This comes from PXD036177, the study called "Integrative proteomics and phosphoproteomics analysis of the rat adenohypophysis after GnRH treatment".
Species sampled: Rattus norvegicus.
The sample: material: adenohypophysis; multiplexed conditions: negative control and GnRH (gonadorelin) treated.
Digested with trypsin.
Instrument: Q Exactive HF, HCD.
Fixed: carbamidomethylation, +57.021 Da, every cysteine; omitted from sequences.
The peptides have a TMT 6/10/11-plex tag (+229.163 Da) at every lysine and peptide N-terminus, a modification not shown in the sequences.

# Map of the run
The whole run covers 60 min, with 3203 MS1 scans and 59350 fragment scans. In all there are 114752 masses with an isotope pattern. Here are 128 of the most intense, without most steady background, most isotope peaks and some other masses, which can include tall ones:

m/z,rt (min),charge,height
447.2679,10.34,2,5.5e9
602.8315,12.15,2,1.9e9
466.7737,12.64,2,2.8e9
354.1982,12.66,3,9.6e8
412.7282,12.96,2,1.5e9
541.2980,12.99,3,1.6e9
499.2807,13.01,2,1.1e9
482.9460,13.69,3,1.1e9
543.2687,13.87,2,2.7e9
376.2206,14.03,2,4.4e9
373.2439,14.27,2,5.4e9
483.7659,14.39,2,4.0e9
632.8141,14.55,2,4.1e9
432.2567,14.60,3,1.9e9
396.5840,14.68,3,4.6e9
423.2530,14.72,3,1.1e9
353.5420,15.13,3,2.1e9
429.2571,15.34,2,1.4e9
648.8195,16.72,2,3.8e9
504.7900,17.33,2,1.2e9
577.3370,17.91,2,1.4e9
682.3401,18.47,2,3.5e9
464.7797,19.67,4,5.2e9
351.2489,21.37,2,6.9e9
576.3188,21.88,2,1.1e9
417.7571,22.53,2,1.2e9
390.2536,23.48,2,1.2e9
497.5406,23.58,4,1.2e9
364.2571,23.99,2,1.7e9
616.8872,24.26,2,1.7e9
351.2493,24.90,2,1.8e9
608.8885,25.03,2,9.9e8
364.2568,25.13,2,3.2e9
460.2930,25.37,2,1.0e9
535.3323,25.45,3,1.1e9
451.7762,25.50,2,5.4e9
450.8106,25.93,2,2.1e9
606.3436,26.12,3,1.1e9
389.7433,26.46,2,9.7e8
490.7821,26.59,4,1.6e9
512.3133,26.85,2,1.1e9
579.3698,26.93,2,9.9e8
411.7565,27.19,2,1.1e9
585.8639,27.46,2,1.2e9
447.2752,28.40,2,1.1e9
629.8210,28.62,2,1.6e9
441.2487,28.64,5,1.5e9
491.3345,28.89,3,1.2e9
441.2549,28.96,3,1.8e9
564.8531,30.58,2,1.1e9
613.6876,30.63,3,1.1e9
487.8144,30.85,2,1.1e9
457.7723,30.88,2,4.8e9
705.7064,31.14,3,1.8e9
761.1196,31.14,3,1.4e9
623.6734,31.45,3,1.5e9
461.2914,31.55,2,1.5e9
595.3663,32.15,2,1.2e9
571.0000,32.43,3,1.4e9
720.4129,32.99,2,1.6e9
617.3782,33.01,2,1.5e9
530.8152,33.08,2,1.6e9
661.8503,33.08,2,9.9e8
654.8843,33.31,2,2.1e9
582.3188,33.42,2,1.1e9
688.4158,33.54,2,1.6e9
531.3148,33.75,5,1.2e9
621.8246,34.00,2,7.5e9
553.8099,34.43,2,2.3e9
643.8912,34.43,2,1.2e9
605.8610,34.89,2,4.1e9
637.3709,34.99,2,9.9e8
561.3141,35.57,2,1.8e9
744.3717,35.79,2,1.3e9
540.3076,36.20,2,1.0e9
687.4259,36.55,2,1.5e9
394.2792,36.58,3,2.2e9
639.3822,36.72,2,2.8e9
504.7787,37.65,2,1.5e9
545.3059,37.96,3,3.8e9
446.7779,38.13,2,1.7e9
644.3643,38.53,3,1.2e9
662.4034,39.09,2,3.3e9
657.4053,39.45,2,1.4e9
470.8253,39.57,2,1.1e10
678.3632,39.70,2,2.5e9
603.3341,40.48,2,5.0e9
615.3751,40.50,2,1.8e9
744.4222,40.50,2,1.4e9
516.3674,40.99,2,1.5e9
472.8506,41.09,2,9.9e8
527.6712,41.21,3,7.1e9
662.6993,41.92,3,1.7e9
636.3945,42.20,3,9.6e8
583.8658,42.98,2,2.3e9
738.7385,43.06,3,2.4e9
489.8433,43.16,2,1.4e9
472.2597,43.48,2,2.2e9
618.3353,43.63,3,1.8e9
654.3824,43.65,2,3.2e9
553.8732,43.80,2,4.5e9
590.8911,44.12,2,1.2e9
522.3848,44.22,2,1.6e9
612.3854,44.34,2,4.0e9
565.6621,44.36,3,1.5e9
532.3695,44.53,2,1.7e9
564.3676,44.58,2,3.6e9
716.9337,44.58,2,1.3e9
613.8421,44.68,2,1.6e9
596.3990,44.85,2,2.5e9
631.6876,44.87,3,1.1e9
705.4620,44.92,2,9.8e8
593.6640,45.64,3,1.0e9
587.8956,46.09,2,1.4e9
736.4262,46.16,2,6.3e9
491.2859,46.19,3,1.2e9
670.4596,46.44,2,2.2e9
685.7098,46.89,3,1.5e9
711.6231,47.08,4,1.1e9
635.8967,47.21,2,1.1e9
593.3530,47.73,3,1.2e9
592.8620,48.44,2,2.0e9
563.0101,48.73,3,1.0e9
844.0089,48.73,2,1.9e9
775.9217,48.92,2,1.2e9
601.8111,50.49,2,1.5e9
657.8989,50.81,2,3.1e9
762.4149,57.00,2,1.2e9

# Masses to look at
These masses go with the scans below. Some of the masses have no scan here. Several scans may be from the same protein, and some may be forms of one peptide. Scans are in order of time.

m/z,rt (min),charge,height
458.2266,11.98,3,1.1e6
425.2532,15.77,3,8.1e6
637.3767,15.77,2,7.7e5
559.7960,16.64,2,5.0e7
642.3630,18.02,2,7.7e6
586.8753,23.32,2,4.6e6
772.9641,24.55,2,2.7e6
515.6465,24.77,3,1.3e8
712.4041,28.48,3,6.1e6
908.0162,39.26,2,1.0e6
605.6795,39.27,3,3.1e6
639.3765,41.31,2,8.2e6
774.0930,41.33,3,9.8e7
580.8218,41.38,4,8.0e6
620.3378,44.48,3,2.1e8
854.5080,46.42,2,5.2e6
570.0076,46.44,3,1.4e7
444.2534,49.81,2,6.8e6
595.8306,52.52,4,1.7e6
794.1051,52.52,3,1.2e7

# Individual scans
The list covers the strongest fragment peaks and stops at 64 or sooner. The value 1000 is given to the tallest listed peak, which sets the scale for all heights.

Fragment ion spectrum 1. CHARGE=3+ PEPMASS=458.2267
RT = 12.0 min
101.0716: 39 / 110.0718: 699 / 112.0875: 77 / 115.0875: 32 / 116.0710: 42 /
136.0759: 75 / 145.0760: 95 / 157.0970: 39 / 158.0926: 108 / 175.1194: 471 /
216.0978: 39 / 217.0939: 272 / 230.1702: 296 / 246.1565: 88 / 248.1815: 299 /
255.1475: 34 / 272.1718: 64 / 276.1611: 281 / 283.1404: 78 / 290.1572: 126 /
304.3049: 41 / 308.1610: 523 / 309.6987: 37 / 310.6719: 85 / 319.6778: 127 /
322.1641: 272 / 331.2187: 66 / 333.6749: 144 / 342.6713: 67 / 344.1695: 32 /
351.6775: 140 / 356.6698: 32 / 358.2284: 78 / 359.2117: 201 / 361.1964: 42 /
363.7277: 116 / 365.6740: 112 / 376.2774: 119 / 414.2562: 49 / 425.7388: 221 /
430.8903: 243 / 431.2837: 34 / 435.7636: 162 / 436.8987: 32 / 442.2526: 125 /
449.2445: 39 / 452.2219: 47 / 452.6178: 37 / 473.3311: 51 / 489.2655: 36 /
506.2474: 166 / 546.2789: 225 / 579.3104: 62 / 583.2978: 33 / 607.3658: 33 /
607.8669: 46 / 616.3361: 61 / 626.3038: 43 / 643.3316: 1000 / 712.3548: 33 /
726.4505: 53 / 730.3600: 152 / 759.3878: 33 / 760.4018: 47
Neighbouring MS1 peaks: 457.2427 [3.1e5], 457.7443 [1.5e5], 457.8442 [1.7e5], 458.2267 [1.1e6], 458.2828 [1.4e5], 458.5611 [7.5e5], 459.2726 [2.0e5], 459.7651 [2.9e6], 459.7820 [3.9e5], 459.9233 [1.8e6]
What each peak is:
y1 +R	175.1194
y2 +W	361.1964
y3 +Q	489.2655
y4 +G	546.2789
y5 +P	643.3316
y5 2+	322.1641
y6 +S	730.3600
b1 +E	359.2117
b2 +M[Oxidation]	506.2474
b4 2+ +HS	365.6740
y1-NH3	158.0926
y2-NH3	344.1695
y5-NH3	626.3038
y6-H2O	712.3548
b2-CH4SO	442.2526
b3-CH4SO	579.3104
b4-H2O 2+	356.6698
a1	331.2187
precursor-H2O 3+	452.2219
PGQ internal	283.1404
Q immonium	101.0716
H immonium	110.0718
R-NH3 immonium	112.0875
whole tag	230.1702
Peptide candidates:
  EM[Oxidation]HSPGQWR (confidence 0.99)

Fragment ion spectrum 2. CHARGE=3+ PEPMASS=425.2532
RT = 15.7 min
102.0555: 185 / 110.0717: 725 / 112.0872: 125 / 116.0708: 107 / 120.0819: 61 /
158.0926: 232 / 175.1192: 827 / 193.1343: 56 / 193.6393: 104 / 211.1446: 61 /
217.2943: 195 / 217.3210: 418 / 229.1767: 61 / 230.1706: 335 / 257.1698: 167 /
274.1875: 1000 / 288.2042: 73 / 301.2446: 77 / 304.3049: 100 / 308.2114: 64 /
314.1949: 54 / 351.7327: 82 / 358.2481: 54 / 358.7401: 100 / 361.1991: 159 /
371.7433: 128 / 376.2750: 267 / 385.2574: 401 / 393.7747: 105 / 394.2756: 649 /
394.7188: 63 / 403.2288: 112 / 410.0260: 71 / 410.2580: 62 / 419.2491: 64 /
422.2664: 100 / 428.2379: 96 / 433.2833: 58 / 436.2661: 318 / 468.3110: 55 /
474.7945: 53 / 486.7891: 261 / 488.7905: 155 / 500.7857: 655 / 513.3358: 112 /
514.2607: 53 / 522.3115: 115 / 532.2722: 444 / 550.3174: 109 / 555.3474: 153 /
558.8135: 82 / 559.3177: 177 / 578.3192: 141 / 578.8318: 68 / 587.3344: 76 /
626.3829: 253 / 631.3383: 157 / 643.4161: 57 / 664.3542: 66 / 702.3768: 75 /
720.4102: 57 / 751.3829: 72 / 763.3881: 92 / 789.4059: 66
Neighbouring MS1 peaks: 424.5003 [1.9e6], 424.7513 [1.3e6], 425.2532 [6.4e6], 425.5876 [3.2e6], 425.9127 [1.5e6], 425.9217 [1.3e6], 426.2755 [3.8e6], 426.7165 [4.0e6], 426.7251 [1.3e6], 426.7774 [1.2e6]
What each peak is:
y1 +R	175.1192
y2 +V	274.1875
y3 +E	403.2288
y4 +E	532.2722
y5 +V	631.3383
y6 +A	702.3768
y7 +S	789.4059
b1 2+ +R	193.6393
b4 +VSA	643.4161
b5 2+ +V	371.7433
b6 2+ +E	436.2661
b7 2+ +E	500.7857
b8 2+ +V	550.3174
y1-NH3	158.0926
y4-H2O	514.2607
b2-NH3	468.3110
b3-NH3	555.3474
b4-NH3	626.3829
precursor-H2O 3+	419.2491
E immonium	102.0555
R-NH3 immonium	112.0872
whole tag	230.1706
Peptide candidates:
  RVSAVEEVR (confidence 0.99)

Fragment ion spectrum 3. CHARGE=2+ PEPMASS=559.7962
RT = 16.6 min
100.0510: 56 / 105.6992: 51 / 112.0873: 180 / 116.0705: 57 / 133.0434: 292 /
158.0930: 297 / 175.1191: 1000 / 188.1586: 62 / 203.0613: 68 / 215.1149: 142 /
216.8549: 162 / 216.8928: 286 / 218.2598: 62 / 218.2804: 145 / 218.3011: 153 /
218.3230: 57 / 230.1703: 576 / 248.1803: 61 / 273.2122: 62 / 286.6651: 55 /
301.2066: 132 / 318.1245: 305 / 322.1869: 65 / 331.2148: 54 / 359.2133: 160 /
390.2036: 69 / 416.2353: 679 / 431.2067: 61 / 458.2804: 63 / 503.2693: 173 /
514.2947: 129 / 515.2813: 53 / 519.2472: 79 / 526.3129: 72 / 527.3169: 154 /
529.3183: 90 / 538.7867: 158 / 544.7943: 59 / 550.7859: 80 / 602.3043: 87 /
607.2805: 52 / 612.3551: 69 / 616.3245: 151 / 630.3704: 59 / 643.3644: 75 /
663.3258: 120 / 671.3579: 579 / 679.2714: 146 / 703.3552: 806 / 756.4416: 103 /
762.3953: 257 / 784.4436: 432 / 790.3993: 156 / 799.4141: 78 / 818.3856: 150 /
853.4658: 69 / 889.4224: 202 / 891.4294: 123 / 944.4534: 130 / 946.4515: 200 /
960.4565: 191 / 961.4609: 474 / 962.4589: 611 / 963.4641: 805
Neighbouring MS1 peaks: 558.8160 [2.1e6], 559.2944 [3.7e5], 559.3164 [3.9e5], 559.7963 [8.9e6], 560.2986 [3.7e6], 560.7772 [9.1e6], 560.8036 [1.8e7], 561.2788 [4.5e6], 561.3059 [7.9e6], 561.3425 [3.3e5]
What each peak is:
y1 +R	175.1191
y5	616.3245
y6 +S	703.3552
y7 +D	818.3856
b1 +A	301.2066
b2 +D	416.2353
b3 +S	503.2693
b5 +PA	671.3579
b6 +L	784.4436
y1-NH3	158.0930
y2-NH3	318.1245
y3-NH3	431.2067
a1	273.2122
a5	643.3644
a6	756.4416
precursor-H2O 2+	550.7859
R-NH3 immonium	112.0873
C(cam) immonium	133.0434
whole tag	230.1703
Peptide candidates:
  ADSPALCR (confidence 0.99)

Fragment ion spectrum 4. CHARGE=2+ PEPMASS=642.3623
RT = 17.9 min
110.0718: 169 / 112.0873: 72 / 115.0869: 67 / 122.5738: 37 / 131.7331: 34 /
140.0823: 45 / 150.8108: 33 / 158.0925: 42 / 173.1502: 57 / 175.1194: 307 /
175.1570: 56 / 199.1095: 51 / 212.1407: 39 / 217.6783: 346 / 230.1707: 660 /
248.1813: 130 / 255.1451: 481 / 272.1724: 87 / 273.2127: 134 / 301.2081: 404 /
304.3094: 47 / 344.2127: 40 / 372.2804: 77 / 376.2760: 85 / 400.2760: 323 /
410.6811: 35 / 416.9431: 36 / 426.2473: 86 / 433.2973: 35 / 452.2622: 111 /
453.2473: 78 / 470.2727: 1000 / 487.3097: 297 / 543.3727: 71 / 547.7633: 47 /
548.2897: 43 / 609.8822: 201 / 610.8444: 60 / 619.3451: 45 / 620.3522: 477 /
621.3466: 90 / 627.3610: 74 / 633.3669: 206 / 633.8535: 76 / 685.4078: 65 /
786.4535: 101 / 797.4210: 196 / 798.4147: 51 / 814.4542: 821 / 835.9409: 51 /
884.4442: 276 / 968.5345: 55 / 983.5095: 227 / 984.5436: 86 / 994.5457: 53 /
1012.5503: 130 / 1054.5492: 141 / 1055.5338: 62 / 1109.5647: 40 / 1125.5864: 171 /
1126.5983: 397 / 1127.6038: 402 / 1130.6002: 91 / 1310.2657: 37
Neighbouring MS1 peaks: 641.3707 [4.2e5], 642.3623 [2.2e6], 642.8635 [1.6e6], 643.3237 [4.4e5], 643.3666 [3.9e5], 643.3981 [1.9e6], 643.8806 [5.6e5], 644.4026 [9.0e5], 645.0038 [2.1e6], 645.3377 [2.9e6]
What each peak is:
y1 +R	175.1194
y2 +P	272.1724
y4 +PT	470.2727
y7 +PTE	797.4210
y8 +S	884.4442
y9 +V	983.5095
b1 +A	301.2081
b2 +V	400.2760
b3 +S	487.3097
b5 +PT	685.4078
b6 +E	814.4542
b8 +PT	1012.5503
y1-NH3	158.0925
y2-NH3	255.1451
y4-H2O	452.2622
y4-NH3	453.2473
b8-H2O	994.5457
a1	273.2127
a2	372.2804
a6	786.4535
precursor-H2O 2+	633.3669
precursor-NH3 2+	633.8535
PT internal	199.1095
R-NH3 immonium	112.0873
whole tag	230.1707
Peptide candidates:
  AVSPTEPTPR (confidence 0.99)

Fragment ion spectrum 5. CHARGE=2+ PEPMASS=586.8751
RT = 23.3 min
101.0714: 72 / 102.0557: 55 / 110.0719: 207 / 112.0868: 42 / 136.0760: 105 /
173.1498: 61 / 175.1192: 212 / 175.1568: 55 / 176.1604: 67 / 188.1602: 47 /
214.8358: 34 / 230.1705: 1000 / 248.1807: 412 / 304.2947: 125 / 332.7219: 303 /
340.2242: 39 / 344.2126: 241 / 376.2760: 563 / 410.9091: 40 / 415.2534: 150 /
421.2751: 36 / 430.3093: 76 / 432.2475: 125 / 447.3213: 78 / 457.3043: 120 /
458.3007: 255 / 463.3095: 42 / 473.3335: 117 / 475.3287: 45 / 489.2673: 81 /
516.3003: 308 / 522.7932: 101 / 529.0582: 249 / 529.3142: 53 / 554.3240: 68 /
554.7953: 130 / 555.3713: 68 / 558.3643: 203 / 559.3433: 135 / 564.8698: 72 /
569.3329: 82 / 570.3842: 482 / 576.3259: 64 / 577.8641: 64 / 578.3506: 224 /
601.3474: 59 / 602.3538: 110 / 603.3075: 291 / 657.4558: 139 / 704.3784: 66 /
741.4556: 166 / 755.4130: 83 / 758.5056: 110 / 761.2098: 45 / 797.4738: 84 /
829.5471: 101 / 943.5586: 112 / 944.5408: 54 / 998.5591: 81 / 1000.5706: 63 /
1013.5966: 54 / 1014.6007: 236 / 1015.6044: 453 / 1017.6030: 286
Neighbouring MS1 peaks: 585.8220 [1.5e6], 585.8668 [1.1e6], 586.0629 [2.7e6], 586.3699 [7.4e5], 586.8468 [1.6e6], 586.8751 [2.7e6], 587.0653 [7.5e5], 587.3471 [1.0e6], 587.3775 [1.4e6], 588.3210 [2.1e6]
What each peak is:
y1 +K	376.2760
y4 +APL	657.4558
y5 +T	758.5056
y6 +A	829.5471
b1 +N	344.2126
b2 +A	415.2534
b3 +T	516.3003
b6 +APL	797.4738
b4-H2O	569.3329
precursor-H2O 2+	577.8641
precursor-NH3 2+	578.3506
whole tag	230.1705
Peptide candidates:
  NATAPLK (confidence 0.85)

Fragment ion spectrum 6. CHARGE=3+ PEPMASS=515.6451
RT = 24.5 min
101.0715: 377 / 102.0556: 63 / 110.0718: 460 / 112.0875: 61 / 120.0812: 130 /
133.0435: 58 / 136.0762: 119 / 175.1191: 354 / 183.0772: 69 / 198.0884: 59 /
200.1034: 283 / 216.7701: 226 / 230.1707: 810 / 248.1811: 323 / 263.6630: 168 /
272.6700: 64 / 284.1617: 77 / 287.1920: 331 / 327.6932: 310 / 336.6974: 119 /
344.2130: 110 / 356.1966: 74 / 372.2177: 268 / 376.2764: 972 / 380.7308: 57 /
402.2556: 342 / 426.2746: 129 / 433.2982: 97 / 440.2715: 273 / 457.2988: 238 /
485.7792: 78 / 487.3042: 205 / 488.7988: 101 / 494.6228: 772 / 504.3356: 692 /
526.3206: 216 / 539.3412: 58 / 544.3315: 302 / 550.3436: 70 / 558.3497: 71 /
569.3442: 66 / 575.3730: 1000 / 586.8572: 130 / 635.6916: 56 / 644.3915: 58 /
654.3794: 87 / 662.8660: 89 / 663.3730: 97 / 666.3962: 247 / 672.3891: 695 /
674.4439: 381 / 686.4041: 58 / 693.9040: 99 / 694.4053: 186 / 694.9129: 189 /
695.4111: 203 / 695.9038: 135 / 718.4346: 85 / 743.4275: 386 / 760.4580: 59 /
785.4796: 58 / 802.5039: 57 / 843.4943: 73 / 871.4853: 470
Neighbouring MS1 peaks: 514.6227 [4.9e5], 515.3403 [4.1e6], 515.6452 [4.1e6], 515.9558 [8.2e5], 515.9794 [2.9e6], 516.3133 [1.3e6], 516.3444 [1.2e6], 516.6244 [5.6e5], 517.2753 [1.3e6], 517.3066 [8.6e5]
What each peak is:
y1 +K	376.2764
y2 +Q	504.3356
y3 +A	575.3730
y4 +V	674.4439
y5 +Q	802.5039
b1 +N	344.2130
b2 +L	457.2988
b3 +S	544.3315
b4 +Q	672.3891
b5 +A	743.4275
b6 +Q	871.4853
y2-NH3	487.3042
y3-NH3	558.3497
y5-NH3	785.4796
b2-NH3	440.2715
b3-H2O	526.3206
b4-H2O	654.3794
a4	644.3915
a6	843.4943
QA internal	200.1034
Q immonium	101.0715
whole tag	230.1707
Peptide candidates:
  NLSQAQVAQK (confidence 0.99)

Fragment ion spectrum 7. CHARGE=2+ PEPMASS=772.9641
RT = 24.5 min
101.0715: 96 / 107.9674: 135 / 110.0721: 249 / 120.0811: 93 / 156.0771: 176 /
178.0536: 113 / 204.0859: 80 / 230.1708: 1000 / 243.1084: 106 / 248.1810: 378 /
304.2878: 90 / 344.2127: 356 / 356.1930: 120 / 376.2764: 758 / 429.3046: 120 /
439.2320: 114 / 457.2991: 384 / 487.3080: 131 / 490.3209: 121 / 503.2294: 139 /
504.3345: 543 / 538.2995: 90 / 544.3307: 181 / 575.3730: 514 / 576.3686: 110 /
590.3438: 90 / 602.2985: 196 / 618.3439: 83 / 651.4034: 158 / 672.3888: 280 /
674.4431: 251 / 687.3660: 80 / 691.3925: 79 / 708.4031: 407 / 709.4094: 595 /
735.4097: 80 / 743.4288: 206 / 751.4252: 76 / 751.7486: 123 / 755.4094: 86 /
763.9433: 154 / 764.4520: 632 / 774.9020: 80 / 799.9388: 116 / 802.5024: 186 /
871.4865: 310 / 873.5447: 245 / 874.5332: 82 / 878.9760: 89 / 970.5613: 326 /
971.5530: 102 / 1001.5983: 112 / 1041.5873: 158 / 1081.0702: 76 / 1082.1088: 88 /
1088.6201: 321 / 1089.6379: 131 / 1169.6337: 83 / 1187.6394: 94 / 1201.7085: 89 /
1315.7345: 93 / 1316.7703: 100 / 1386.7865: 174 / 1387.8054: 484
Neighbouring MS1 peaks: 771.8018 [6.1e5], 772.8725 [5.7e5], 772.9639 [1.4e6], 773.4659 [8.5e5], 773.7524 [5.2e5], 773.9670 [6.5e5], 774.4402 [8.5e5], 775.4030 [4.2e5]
Same neutral mass as scan 6, in a different charge state and at about the same time. Shared peaks include that scan's b4, b5, b6, y1, y2, y3, y4 and y5.
What each peak is:
y1 +K	376.2764
y2 +Q	504.3345
y3 +A	575.3730
y4 +V	674.4431
y5 +Q	802.5024
y6 +A	873.5447
y7 +Q	1001.5983
y8 +S	1088.6201
y9 +L	1201.7085
b1 +N	344.2127
b2 +L	457.2991
b3 +S	544.3307
b4 +Q	672.3888
b5 +A	743.4288
b6 +Q	871.4865
b7 +V	970.5613
b8 +A	1041.5873
b9 +Q	1169.6337
y2-NH3	487.3080
a2	429.3046
precursor-NH3 2+	764.4520
Q immonium	101.0715
whole tag	230.1708
Peptide candidates:
  NLSQAQVAQK (confidence 0.99)

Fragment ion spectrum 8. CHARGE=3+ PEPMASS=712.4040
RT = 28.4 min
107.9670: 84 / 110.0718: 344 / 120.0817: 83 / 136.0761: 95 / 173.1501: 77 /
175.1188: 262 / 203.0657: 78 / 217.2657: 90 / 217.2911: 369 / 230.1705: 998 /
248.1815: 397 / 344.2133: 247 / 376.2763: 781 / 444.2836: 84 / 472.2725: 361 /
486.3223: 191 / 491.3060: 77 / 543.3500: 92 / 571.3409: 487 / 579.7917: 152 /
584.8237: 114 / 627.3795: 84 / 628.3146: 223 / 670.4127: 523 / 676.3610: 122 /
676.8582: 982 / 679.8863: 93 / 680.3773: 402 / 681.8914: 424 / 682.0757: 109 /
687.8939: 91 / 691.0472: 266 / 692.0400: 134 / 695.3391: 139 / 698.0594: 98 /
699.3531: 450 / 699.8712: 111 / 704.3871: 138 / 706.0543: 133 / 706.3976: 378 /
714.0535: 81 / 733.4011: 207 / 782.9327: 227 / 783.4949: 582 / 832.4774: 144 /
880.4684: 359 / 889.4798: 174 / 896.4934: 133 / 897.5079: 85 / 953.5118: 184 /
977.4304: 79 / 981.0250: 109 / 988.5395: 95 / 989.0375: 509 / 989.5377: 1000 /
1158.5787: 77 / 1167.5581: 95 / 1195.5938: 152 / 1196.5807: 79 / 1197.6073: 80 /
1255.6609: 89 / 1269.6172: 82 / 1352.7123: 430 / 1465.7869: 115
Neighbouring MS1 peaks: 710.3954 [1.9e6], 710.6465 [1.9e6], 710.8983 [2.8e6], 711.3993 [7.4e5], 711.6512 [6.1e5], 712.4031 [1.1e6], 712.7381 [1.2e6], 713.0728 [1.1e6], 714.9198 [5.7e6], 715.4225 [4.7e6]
What each peak is:
y1 +K	376.2763
y2 +D	491.3060
y5 2+ +CCK	584.8237
y6 +S	1255.6609
y7 +P	1352.7123
y7 2+	676.8582
y8 +I	1465.7869
y8 2+	733.4011
y9 2+ +V	782.9327
y10 2+ +V	832.4774
y11 2+ +Q	896.4934
b1 +N	344.2133
b2 +Q	472.2725
b3 +V	571.3409
b4 +V	670.4127
b5 +I	783.4949
b11 2+	880.4684
b9-H2O	1269.6172
a2	444.2836
a3	543.3500
precursor-H2O 3+	706.3976
whole tag	230.1705
Peptide candidates:
  NQVVIPSCCKDK (confidence 0.99)

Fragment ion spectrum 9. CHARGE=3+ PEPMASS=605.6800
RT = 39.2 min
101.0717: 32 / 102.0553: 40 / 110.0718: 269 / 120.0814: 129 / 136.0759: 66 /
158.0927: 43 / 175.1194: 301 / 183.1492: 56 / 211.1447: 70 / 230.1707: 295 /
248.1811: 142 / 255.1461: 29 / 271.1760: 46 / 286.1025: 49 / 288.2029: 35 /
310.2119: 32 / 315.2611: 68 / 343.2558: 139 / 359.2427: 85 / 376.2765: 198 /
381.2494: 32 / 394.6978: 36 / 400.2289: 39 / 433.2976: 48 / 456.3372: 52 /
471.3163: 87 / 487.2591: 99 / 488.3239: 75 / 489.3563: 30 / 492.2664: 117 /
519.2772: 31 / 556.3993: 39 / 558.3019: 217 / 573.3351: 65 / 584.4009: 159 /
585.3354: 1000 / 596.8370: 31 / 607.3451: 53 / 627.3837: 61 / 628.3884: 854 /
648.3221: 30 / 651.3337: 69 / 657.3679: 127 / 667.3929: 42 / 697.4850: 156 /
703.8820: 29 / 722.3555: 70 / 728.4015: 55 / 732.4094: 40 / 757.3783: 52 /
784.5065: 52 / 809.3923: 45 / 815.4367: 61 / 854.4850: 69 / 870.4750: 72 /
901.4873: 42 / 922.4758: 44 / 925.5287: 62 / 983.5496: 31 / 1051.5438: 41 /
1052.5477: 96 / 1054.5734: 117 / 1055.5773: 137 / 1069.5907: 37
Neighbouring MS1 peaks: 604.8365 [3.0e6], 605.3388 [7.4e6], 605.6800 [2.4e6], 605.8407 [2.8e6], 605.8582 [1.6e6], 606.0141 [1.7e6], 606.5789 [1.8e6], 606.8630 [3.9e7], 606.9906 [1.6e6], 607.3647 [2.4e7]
What each peak is:
y1 +R	175.1194
y3 +PQ	400.2289
y4 +S	487.2591
y5 +A	558.3019
y6 +V	657.3679
y7 +A	728.4015
y8 +S	815.4367
b1 +I	343.2558
b2 +Q	471.3163
b3 +I	584.4009
b4 +I	697.4850
b5 +S	784.5065
y1-NH3	158.0927
b7-NH3	983.5496
b8-H2O	1069.5907
a1	315.2611
a3	556.3993
Q immonium	101.0717
whole tag	230.1707
Peptide candidates:
  IQIISTDSAVASPQR (confidence 0.99)

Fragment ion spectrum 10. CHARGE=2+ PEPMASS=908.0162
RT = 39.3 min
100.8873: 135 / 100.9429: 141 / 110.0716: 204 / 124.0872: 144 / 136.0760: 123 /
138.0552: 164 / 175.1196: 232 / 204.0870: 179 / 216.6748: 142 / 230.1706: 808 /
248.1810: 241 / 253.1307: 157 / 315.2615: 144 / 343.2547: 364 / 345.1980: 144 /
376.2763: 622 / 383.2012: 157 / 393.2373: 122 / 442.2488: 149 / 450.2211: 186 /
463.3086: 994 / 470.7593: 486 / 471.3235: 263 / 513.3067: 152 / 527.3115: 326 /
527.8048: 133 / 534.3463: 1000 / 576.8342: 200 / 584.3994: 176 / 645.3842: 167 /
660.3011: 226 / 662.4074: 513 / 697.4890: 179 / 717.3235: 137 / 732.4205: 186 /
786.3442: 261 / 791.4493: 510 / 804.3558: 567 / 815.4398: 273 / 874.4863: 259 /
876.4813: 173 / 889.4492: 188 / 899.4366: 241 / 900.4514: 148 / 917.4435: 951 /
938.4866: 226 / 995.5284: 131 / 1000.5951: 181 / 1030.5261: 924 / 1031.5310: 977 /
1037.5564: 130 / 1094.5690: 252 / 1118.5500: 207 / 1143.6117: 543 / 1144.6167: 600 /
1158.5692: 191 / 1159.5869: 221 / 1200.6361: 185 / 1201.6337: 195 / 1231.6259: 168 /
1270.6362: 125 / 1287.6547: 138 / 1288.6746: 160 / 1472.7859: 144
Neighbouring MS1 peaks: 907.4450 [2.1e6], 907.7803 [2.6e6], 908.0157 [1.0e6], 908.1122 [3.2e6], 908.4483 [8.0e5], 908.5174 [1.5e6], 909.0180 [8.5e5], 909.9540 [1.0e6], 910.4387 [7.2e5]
Same neutral mass as scan 9, in a different charge state and at about the same time. Shared peaks include that scan's b1, b2, b3, b4, y1 and y8.
What each peak is:
y1 +R	175.1196
y8	815.4398
y10 +TD	1031.5310
y11 +S	1118.5500
y12 +I	1231.6259
y14 +QI	1472.7859
b1 +I	343.2547
b2 +Q	471.3235
b3 +I	584.3994
b4 +I	697.4890
b7 +STD	1000.5951
y3-NH3	383.2012
a1	315.2615
whole tag	230.1706
Peptide candidates:
  IQIISTDSAVASPQR (confidence 0.90)

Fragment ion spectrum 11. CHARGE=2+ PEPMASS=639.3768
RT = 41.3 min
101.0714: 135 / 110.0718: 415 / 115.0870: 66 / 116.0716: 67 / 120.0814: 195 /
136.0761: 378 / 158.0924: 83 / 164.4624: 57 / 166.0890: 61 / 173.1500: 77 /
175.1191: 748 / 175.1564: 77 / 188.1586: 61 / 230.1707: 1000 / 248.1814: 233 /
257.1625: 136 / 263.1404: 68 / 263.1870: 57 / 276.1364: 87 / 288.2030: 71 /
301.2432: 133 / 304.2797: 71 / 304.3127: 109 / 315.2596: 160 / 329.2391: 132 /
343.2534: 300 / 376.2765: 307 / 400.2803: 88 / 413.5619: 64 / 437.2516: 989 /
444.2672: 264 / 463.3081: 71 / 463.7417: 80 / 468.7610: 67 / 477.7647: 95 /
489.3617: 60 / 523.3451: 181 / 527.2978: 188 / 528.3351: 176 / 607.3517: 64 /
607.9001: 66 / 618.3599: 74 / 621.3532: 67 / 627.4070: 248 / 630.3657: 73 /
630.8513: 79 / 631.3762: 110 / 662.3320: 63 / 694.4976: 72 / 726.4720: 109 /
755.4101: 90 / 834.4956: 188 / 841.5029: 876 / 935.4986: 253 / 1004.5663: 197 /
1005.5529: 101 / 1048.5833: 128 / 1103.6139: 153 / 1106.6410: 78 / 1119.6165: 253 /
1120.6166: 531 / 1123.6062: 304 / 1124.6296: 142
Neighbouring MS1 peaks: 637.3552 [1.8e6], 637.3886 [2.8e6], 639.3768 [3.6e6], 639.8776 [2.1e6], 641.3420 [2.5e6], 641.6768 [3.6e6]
What each peak is:
y1 +R	175.1191
y3 +YV	437.2516
y8	935.4986
b1 +L	343.2534
b2 +G	400.2803
b3 +Q	528.3351
b4 +V	627.4070
b5 +V	726.4720
b6 +D	841.5029
b7 +Y	1004.5663
b8 +V	1103.6139
y1-NH3	158.0924
y2-NH3	257.1625
a1	315.2596
precursor-H2O 2+	630.3657
precursor-NH3 2+	630.8513
YV internal	263.1404
Q immonium	101.0714
Y immonium	136.0761
whole tag	230.1707
Peptide candidates:
  LGQVVDYVR (confidence 0.99)

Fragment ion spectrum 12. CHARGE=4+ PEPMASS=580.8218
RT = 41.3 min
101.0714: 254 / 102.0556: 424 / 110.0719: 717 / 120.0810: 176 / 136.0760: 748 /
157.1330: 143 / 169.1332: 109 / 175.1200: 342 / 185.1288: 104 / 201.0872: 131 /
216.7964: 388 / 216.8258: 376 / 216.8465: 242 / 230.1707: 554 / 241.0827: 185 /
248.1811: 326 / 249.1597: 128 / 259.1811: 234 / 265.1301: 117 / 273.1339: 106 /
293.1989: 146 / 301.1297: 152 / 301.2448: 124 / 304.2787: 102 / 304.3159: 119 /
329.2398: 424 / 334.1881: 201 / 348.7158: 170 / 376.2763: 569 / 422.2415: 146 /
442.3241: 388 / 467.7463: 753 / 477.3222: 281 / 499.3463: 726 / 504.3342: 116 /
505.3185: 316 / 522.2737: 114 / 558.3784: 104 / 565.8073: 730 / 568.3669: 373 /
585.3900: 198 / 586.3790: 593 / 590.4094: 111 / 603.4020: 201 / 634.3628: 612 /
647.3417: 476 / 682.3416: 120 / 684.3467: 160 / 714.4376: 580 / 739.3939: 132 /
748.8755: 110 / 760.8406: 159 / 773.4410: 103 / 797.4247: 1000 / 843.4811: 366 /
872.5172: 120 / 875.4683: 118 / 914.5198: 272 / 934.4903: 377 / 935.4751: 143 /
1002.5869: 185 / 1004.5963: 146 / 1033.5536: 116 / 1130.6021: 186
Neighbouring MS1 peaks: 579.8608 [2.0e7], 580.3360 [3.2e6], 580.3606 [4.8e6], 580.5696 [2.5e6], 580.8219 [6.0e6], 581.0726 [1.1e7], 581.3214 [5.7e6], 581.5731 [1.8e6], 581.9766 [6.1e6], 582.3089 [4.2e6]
What each peak is:
y1 +K	376.2763
y2 +E	505.3185
y3 +E	634.3628
y4 +Y	797.4247
y5 +H	934.4903
y5 2+	467.7463
y6 +V	1033.5536
y7 +P	1130.6021
y7 2+	565.8073
y8 2+ +Y	647.3417
y10 2+ +AL	739.3939
b1 +V	329.2398
b2 +L	442.3241
b3 +G	499.3463
b4 +S	586.3790
b5 +Q	714.4376
b6 +E	843.4811
b7 +A	914.5198
b4-H2O	568.3669
a1	301.2448
AL-CO internal	157.1330
AL internal	185.1288
EA internal	201.0872
HY-CO internal	273.1339
HY internal	301.1297
PVH internal	334.1881
Q immonium	101.0714
E immonium	102.0556
H immonium	110.0719
Y immonium	136.0760
whole tag	230.1707
Peptide candidates:
  VLGSQEALYPVHYEEK (confidence 0.99)

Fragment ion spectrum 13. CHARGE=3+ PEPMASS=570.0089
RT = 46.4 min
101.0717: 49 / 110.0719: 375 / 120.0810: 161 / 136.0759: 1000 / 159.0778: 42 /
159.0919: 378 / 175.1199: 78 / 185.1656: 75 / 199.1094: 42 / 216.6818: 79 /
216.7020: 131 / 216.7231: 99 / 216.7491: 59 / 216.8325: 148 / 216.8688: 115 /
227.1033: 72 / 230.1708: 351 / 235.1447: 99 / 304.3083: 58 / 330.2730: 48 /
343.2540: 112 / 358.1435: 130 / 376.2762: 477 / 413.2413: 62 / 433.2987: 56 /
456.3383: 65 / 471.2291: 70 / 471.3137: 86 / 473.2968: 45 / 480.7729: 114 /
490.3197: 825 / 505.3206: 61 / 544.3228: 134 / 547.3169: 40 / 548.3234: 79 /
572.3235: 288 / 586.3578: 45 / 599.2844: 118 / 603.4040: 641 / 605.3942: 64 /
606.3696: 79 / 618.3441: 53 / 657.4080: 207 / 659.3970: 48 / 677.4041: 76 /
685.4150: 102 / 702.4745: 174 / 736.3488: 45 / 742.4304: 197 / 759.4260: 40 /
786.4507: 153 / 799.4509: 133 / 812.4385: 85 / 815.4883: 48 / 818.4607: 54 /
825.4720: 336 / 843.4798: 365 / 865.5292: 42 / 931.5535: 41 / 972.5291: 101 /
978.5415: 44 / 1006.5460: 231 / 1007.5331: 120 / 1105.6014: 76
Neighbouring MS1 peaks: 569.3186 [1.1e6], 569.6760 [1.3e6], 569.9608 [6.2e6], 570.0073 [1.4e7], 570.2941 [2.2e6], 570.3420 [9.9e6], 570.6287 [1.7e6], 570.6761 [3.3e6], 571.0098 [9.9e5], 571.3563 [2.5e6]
What each peak is:
y1 +K	376.2762
y2 +N	490.3197
y3 +I	603.4040
y4 +V	702.4745
y5 +Y	865.5292
b1 +L	343.2540
b4 +GGD	572.3235
b5 +L	685.4150
b6 +G	742.4304
b7 +T	843.4798
b8 +Y	1006.5460
b9 +V	1105.6014
y2-NH3	473.2968
b7-H2O	825.4720
a7	815.4883
a8	978.5415
GT internal	159.0778
Y immonium	136.0759
whole tag	230.1708
Peptide candidates:
  LGGDLGTYVINK (confidence 0.99)

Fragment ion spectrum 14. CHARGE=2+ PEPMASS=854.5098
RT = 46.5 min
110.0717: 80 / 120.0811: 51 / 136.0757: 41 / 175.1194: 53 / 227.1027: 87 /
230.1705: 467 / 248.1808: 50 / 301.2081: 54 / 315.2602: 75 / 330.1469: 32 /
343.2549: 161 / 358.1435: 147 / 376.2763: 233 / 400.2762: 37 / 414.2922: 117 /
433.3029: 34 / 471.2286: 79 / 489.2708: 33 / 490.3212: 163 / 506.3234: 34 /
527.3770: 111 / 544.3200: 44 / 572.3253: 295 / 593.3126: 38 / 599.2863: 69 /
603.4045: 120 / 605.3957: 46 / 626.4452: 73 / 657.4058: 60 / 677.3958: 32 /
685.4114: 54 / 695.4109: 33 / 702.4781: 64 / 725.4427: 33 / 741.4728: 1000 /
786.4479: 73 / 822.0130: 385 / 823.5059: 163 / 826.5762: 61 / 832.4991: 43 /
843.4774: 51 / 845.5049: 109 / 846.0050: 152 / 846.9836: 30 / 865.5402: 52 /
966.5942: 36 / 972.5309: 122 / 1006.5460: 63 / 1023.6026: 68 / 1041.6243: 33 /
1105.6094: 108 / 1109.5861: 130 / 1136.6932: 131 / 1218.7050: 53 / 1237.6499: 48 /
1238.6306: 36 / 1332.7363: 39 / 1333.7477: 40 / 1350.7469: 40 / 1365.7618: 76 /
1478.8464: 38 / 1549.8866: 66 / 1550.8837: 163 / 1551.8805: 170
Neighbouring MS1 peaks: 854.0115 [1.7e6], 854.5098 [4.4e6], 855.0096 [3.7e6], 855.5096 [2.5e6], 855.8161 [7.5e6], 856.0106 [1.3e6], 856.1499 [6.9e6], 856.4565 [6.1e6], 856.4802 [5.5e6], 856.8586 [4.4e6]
The same neutral mass as scan 13, at another charge and at about the same time. Shared peaks include that scan's b7, b8, b9, y1, y2, y3, y4 and y5.
What each peak is:
y1 +K	376.2763
y2 +N	490.3212
y3 +I	603.4045
y4 +V	702.4781
y5 +Y	865.5402
y6 +T	966.5942
y7 +G	1023.6026
y8 +L	1136.6932
y11 +GGD	1365.7618
b1 +L	343.2549
b2 +G	400.2762
b4 +GD	572.3253
b5 +L	685.4114
b7 +GT	843.4774
b8 +Y	1006.5460
b9 +V	1105.6094
b10 +I	1218.7050
b11 +N	1332.7363
a1	315.2602
precursor-H2O 2+	845.5049
precursor-NH3 2+	846.0050
Y immonium	136.0757
whole tag	230.1705
b11 isotope	1333.7477
Peptide candidates:
  LGGDLGTYVINK (confidence 0.99)

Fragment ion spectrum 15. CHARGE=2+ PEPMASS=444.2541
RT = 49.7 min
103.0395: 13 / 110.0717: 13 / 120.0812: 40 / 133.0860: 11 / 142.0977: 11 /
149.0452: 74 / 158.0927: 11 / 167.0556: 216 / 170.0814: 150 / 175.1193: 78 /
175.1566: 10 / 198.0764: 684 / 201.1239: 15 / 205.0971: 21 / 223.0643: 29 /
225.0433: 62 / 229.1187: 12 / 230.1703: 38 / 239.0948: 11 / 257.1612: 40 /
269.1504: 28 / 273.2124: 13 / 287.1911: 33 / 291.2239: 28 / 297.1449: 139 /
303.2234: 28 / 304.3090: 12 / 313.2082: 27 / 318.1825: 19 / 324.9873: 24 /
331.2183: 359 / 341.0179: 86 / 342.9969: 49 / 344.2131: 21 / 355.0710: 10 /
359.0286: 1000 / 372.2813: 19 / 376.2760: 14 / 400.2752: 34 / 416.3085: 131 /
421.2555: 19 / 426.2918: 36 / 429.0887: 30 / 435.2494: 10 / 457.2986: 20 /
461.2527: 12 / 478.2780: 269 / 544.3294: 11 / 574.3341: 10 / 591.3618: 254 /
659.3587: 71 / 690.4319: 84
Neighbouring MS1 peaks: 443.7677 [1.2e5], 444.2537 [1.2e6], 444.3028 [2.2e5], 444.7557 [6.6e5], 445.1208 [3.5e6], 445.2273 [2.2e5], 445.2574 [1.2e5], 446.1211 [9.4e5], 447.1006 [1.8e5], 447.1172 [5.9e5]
What each peak is: none
Peptide candidates: no peptide assigned

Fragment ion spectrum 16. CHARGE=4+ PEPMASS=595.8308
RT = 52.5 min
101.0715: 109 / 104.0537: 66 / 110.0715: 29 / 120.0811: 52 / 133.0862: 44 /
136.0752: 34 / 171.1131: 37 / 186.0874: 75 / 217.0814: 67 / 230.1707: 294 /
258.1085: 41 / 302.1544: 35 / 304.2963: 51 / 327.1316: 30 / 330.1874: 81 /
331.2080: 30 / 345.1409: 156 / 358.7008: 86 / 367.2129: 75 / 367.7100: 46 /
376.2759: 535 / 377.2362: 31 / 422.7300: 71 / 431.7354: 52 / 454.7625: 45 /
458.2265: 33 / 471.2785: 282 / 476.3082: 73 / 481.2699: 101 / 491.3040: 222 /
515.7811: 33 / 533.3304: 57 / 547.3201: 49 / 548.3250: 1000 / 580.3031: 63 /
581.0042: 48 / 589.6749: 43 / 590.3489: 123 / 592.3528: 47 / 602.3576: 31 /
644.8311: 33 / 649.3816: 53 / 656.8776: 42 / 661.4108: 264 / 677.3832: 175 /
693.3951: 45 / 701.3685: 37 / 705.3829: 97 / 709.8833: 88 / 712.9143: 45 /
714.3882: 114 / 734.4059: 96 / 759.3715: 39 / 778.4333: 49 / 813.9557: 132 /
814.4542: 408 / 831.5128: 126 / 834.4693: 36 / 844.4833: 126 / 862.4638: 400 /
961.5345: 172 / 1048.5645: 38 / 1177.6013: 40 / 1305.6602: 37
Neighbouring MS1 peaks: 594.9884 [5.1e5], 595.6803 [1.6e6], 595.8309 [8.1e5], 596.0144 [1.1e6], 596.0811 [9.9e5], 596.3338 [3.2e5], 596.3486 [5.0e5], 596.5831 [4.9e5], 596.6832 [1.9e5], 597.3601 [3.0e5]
What each peak is:
y1 +K	376.2759
y2 +D	491.3040
y3 +G	548.3250
y4 +L	661.4108
y4 2+	331.2080
y6 +GL	831.5128
y9 2+ +QIM	602.3576
b1 +F	377.2362
b2 +V	476.3082
b3 +G	533.3304
b4 +G	590.3489
b5 +S	677.3832
b6 +G	734.4059
b7 +Q	862.4638
b8 +V	961.5345
b9 +S	1048.5645
b10 +E	1177.6013
b11 +Q	1305.6602
a7	834.4693
GL internal	171.1131
GQ internal	186.0874
SE internal	217.0814
EQ internal	258.1085
IMG internal	302.1544
SEQ-H2O internal	327.1316
SEQ internal	345.1409
SEQI internal	458.2265
Q immonium	101.0715
M immonium	104.0537
F immonium	120.0811
whole tag	230.1707
Peptide candidates:
  FVGGSGQVSEQIMGLLGDK (confidence 0.99)

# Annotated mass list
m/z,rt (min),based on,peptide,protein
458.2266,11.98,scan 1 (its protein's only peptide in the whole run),EM[Oxidation]HSPGQWR,Dxo (rests on one peptide)
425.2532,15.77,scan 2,RVSAVEEVR,Ears2
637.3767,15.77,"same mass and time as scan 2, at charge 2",RVSAVEEVR,Ears2
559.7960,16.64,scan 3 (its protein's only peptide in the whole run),ADSPALCR,Smpd1 (rests on one peptide)
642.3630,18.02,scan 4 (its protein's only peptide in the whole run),AVSPTEPTPR,Wdr59 (rests on one peptide)
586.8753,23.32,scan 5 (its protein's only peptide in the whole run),NATAPLK,Smn1 (rests on one peptide)
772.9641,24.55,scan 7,NLSQAQVAQK,Ears2
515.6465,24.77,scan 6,NLSQAQVAQK,Ears2
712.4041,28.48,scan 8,NQVVIPSCCKDK,Ears2
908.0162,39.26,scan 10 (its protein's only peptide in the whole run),IQIISTDSAVASPQR,"RCG56527, isoform CRA_b (A6IBB8) (rests on one peptide)"
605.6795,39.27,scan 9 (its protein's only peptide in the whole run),IQIISTDSAVASPQR,"RCG56527, isoform CRA_b (A6IBB8) (rests on one peptide)"
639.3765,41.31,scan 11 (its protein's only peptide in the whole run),LGQVVDYVR,Usp16 (rests on one peptide)
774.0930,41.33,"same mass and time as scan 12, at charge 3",VLGSQEALYPVHYEEK,Maoa
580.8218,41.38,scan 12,VLGSQEALYPVHYEEK,Maoa
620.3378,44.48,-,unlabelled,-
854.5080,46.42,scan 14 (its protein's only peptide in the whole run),LGGDLGTYVINK,Fxn (rests on one peptide)
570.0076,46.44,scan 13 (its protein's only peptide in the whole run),LGGDLGTYVINK,Fxn (rests on one peptide)
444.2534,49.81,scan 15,unlabelled,-
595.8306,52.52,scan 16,FVGGSGQVSEQIMGLLGDK,Maoa
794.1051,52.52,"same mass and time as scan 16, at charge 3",FVGGSGQVSEQIMGLLGDK,Maoa

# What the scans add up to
- Scans 2, 6, 7 and 8: 3 peptides of Nondiscriminating glutamyl-tRNA synthetase EARS2, mitochondrial (Ears2, M0RAI4). These scans cover residues 169-178, 744-752 and 887-898 of its 1115 residues.
- Scans 12 and 16: 2 peptides of Amine oxidase [flavin-containing] A (Maoa, P21396). These scans cover residues 219-237 and 380-395 of its 526 residues.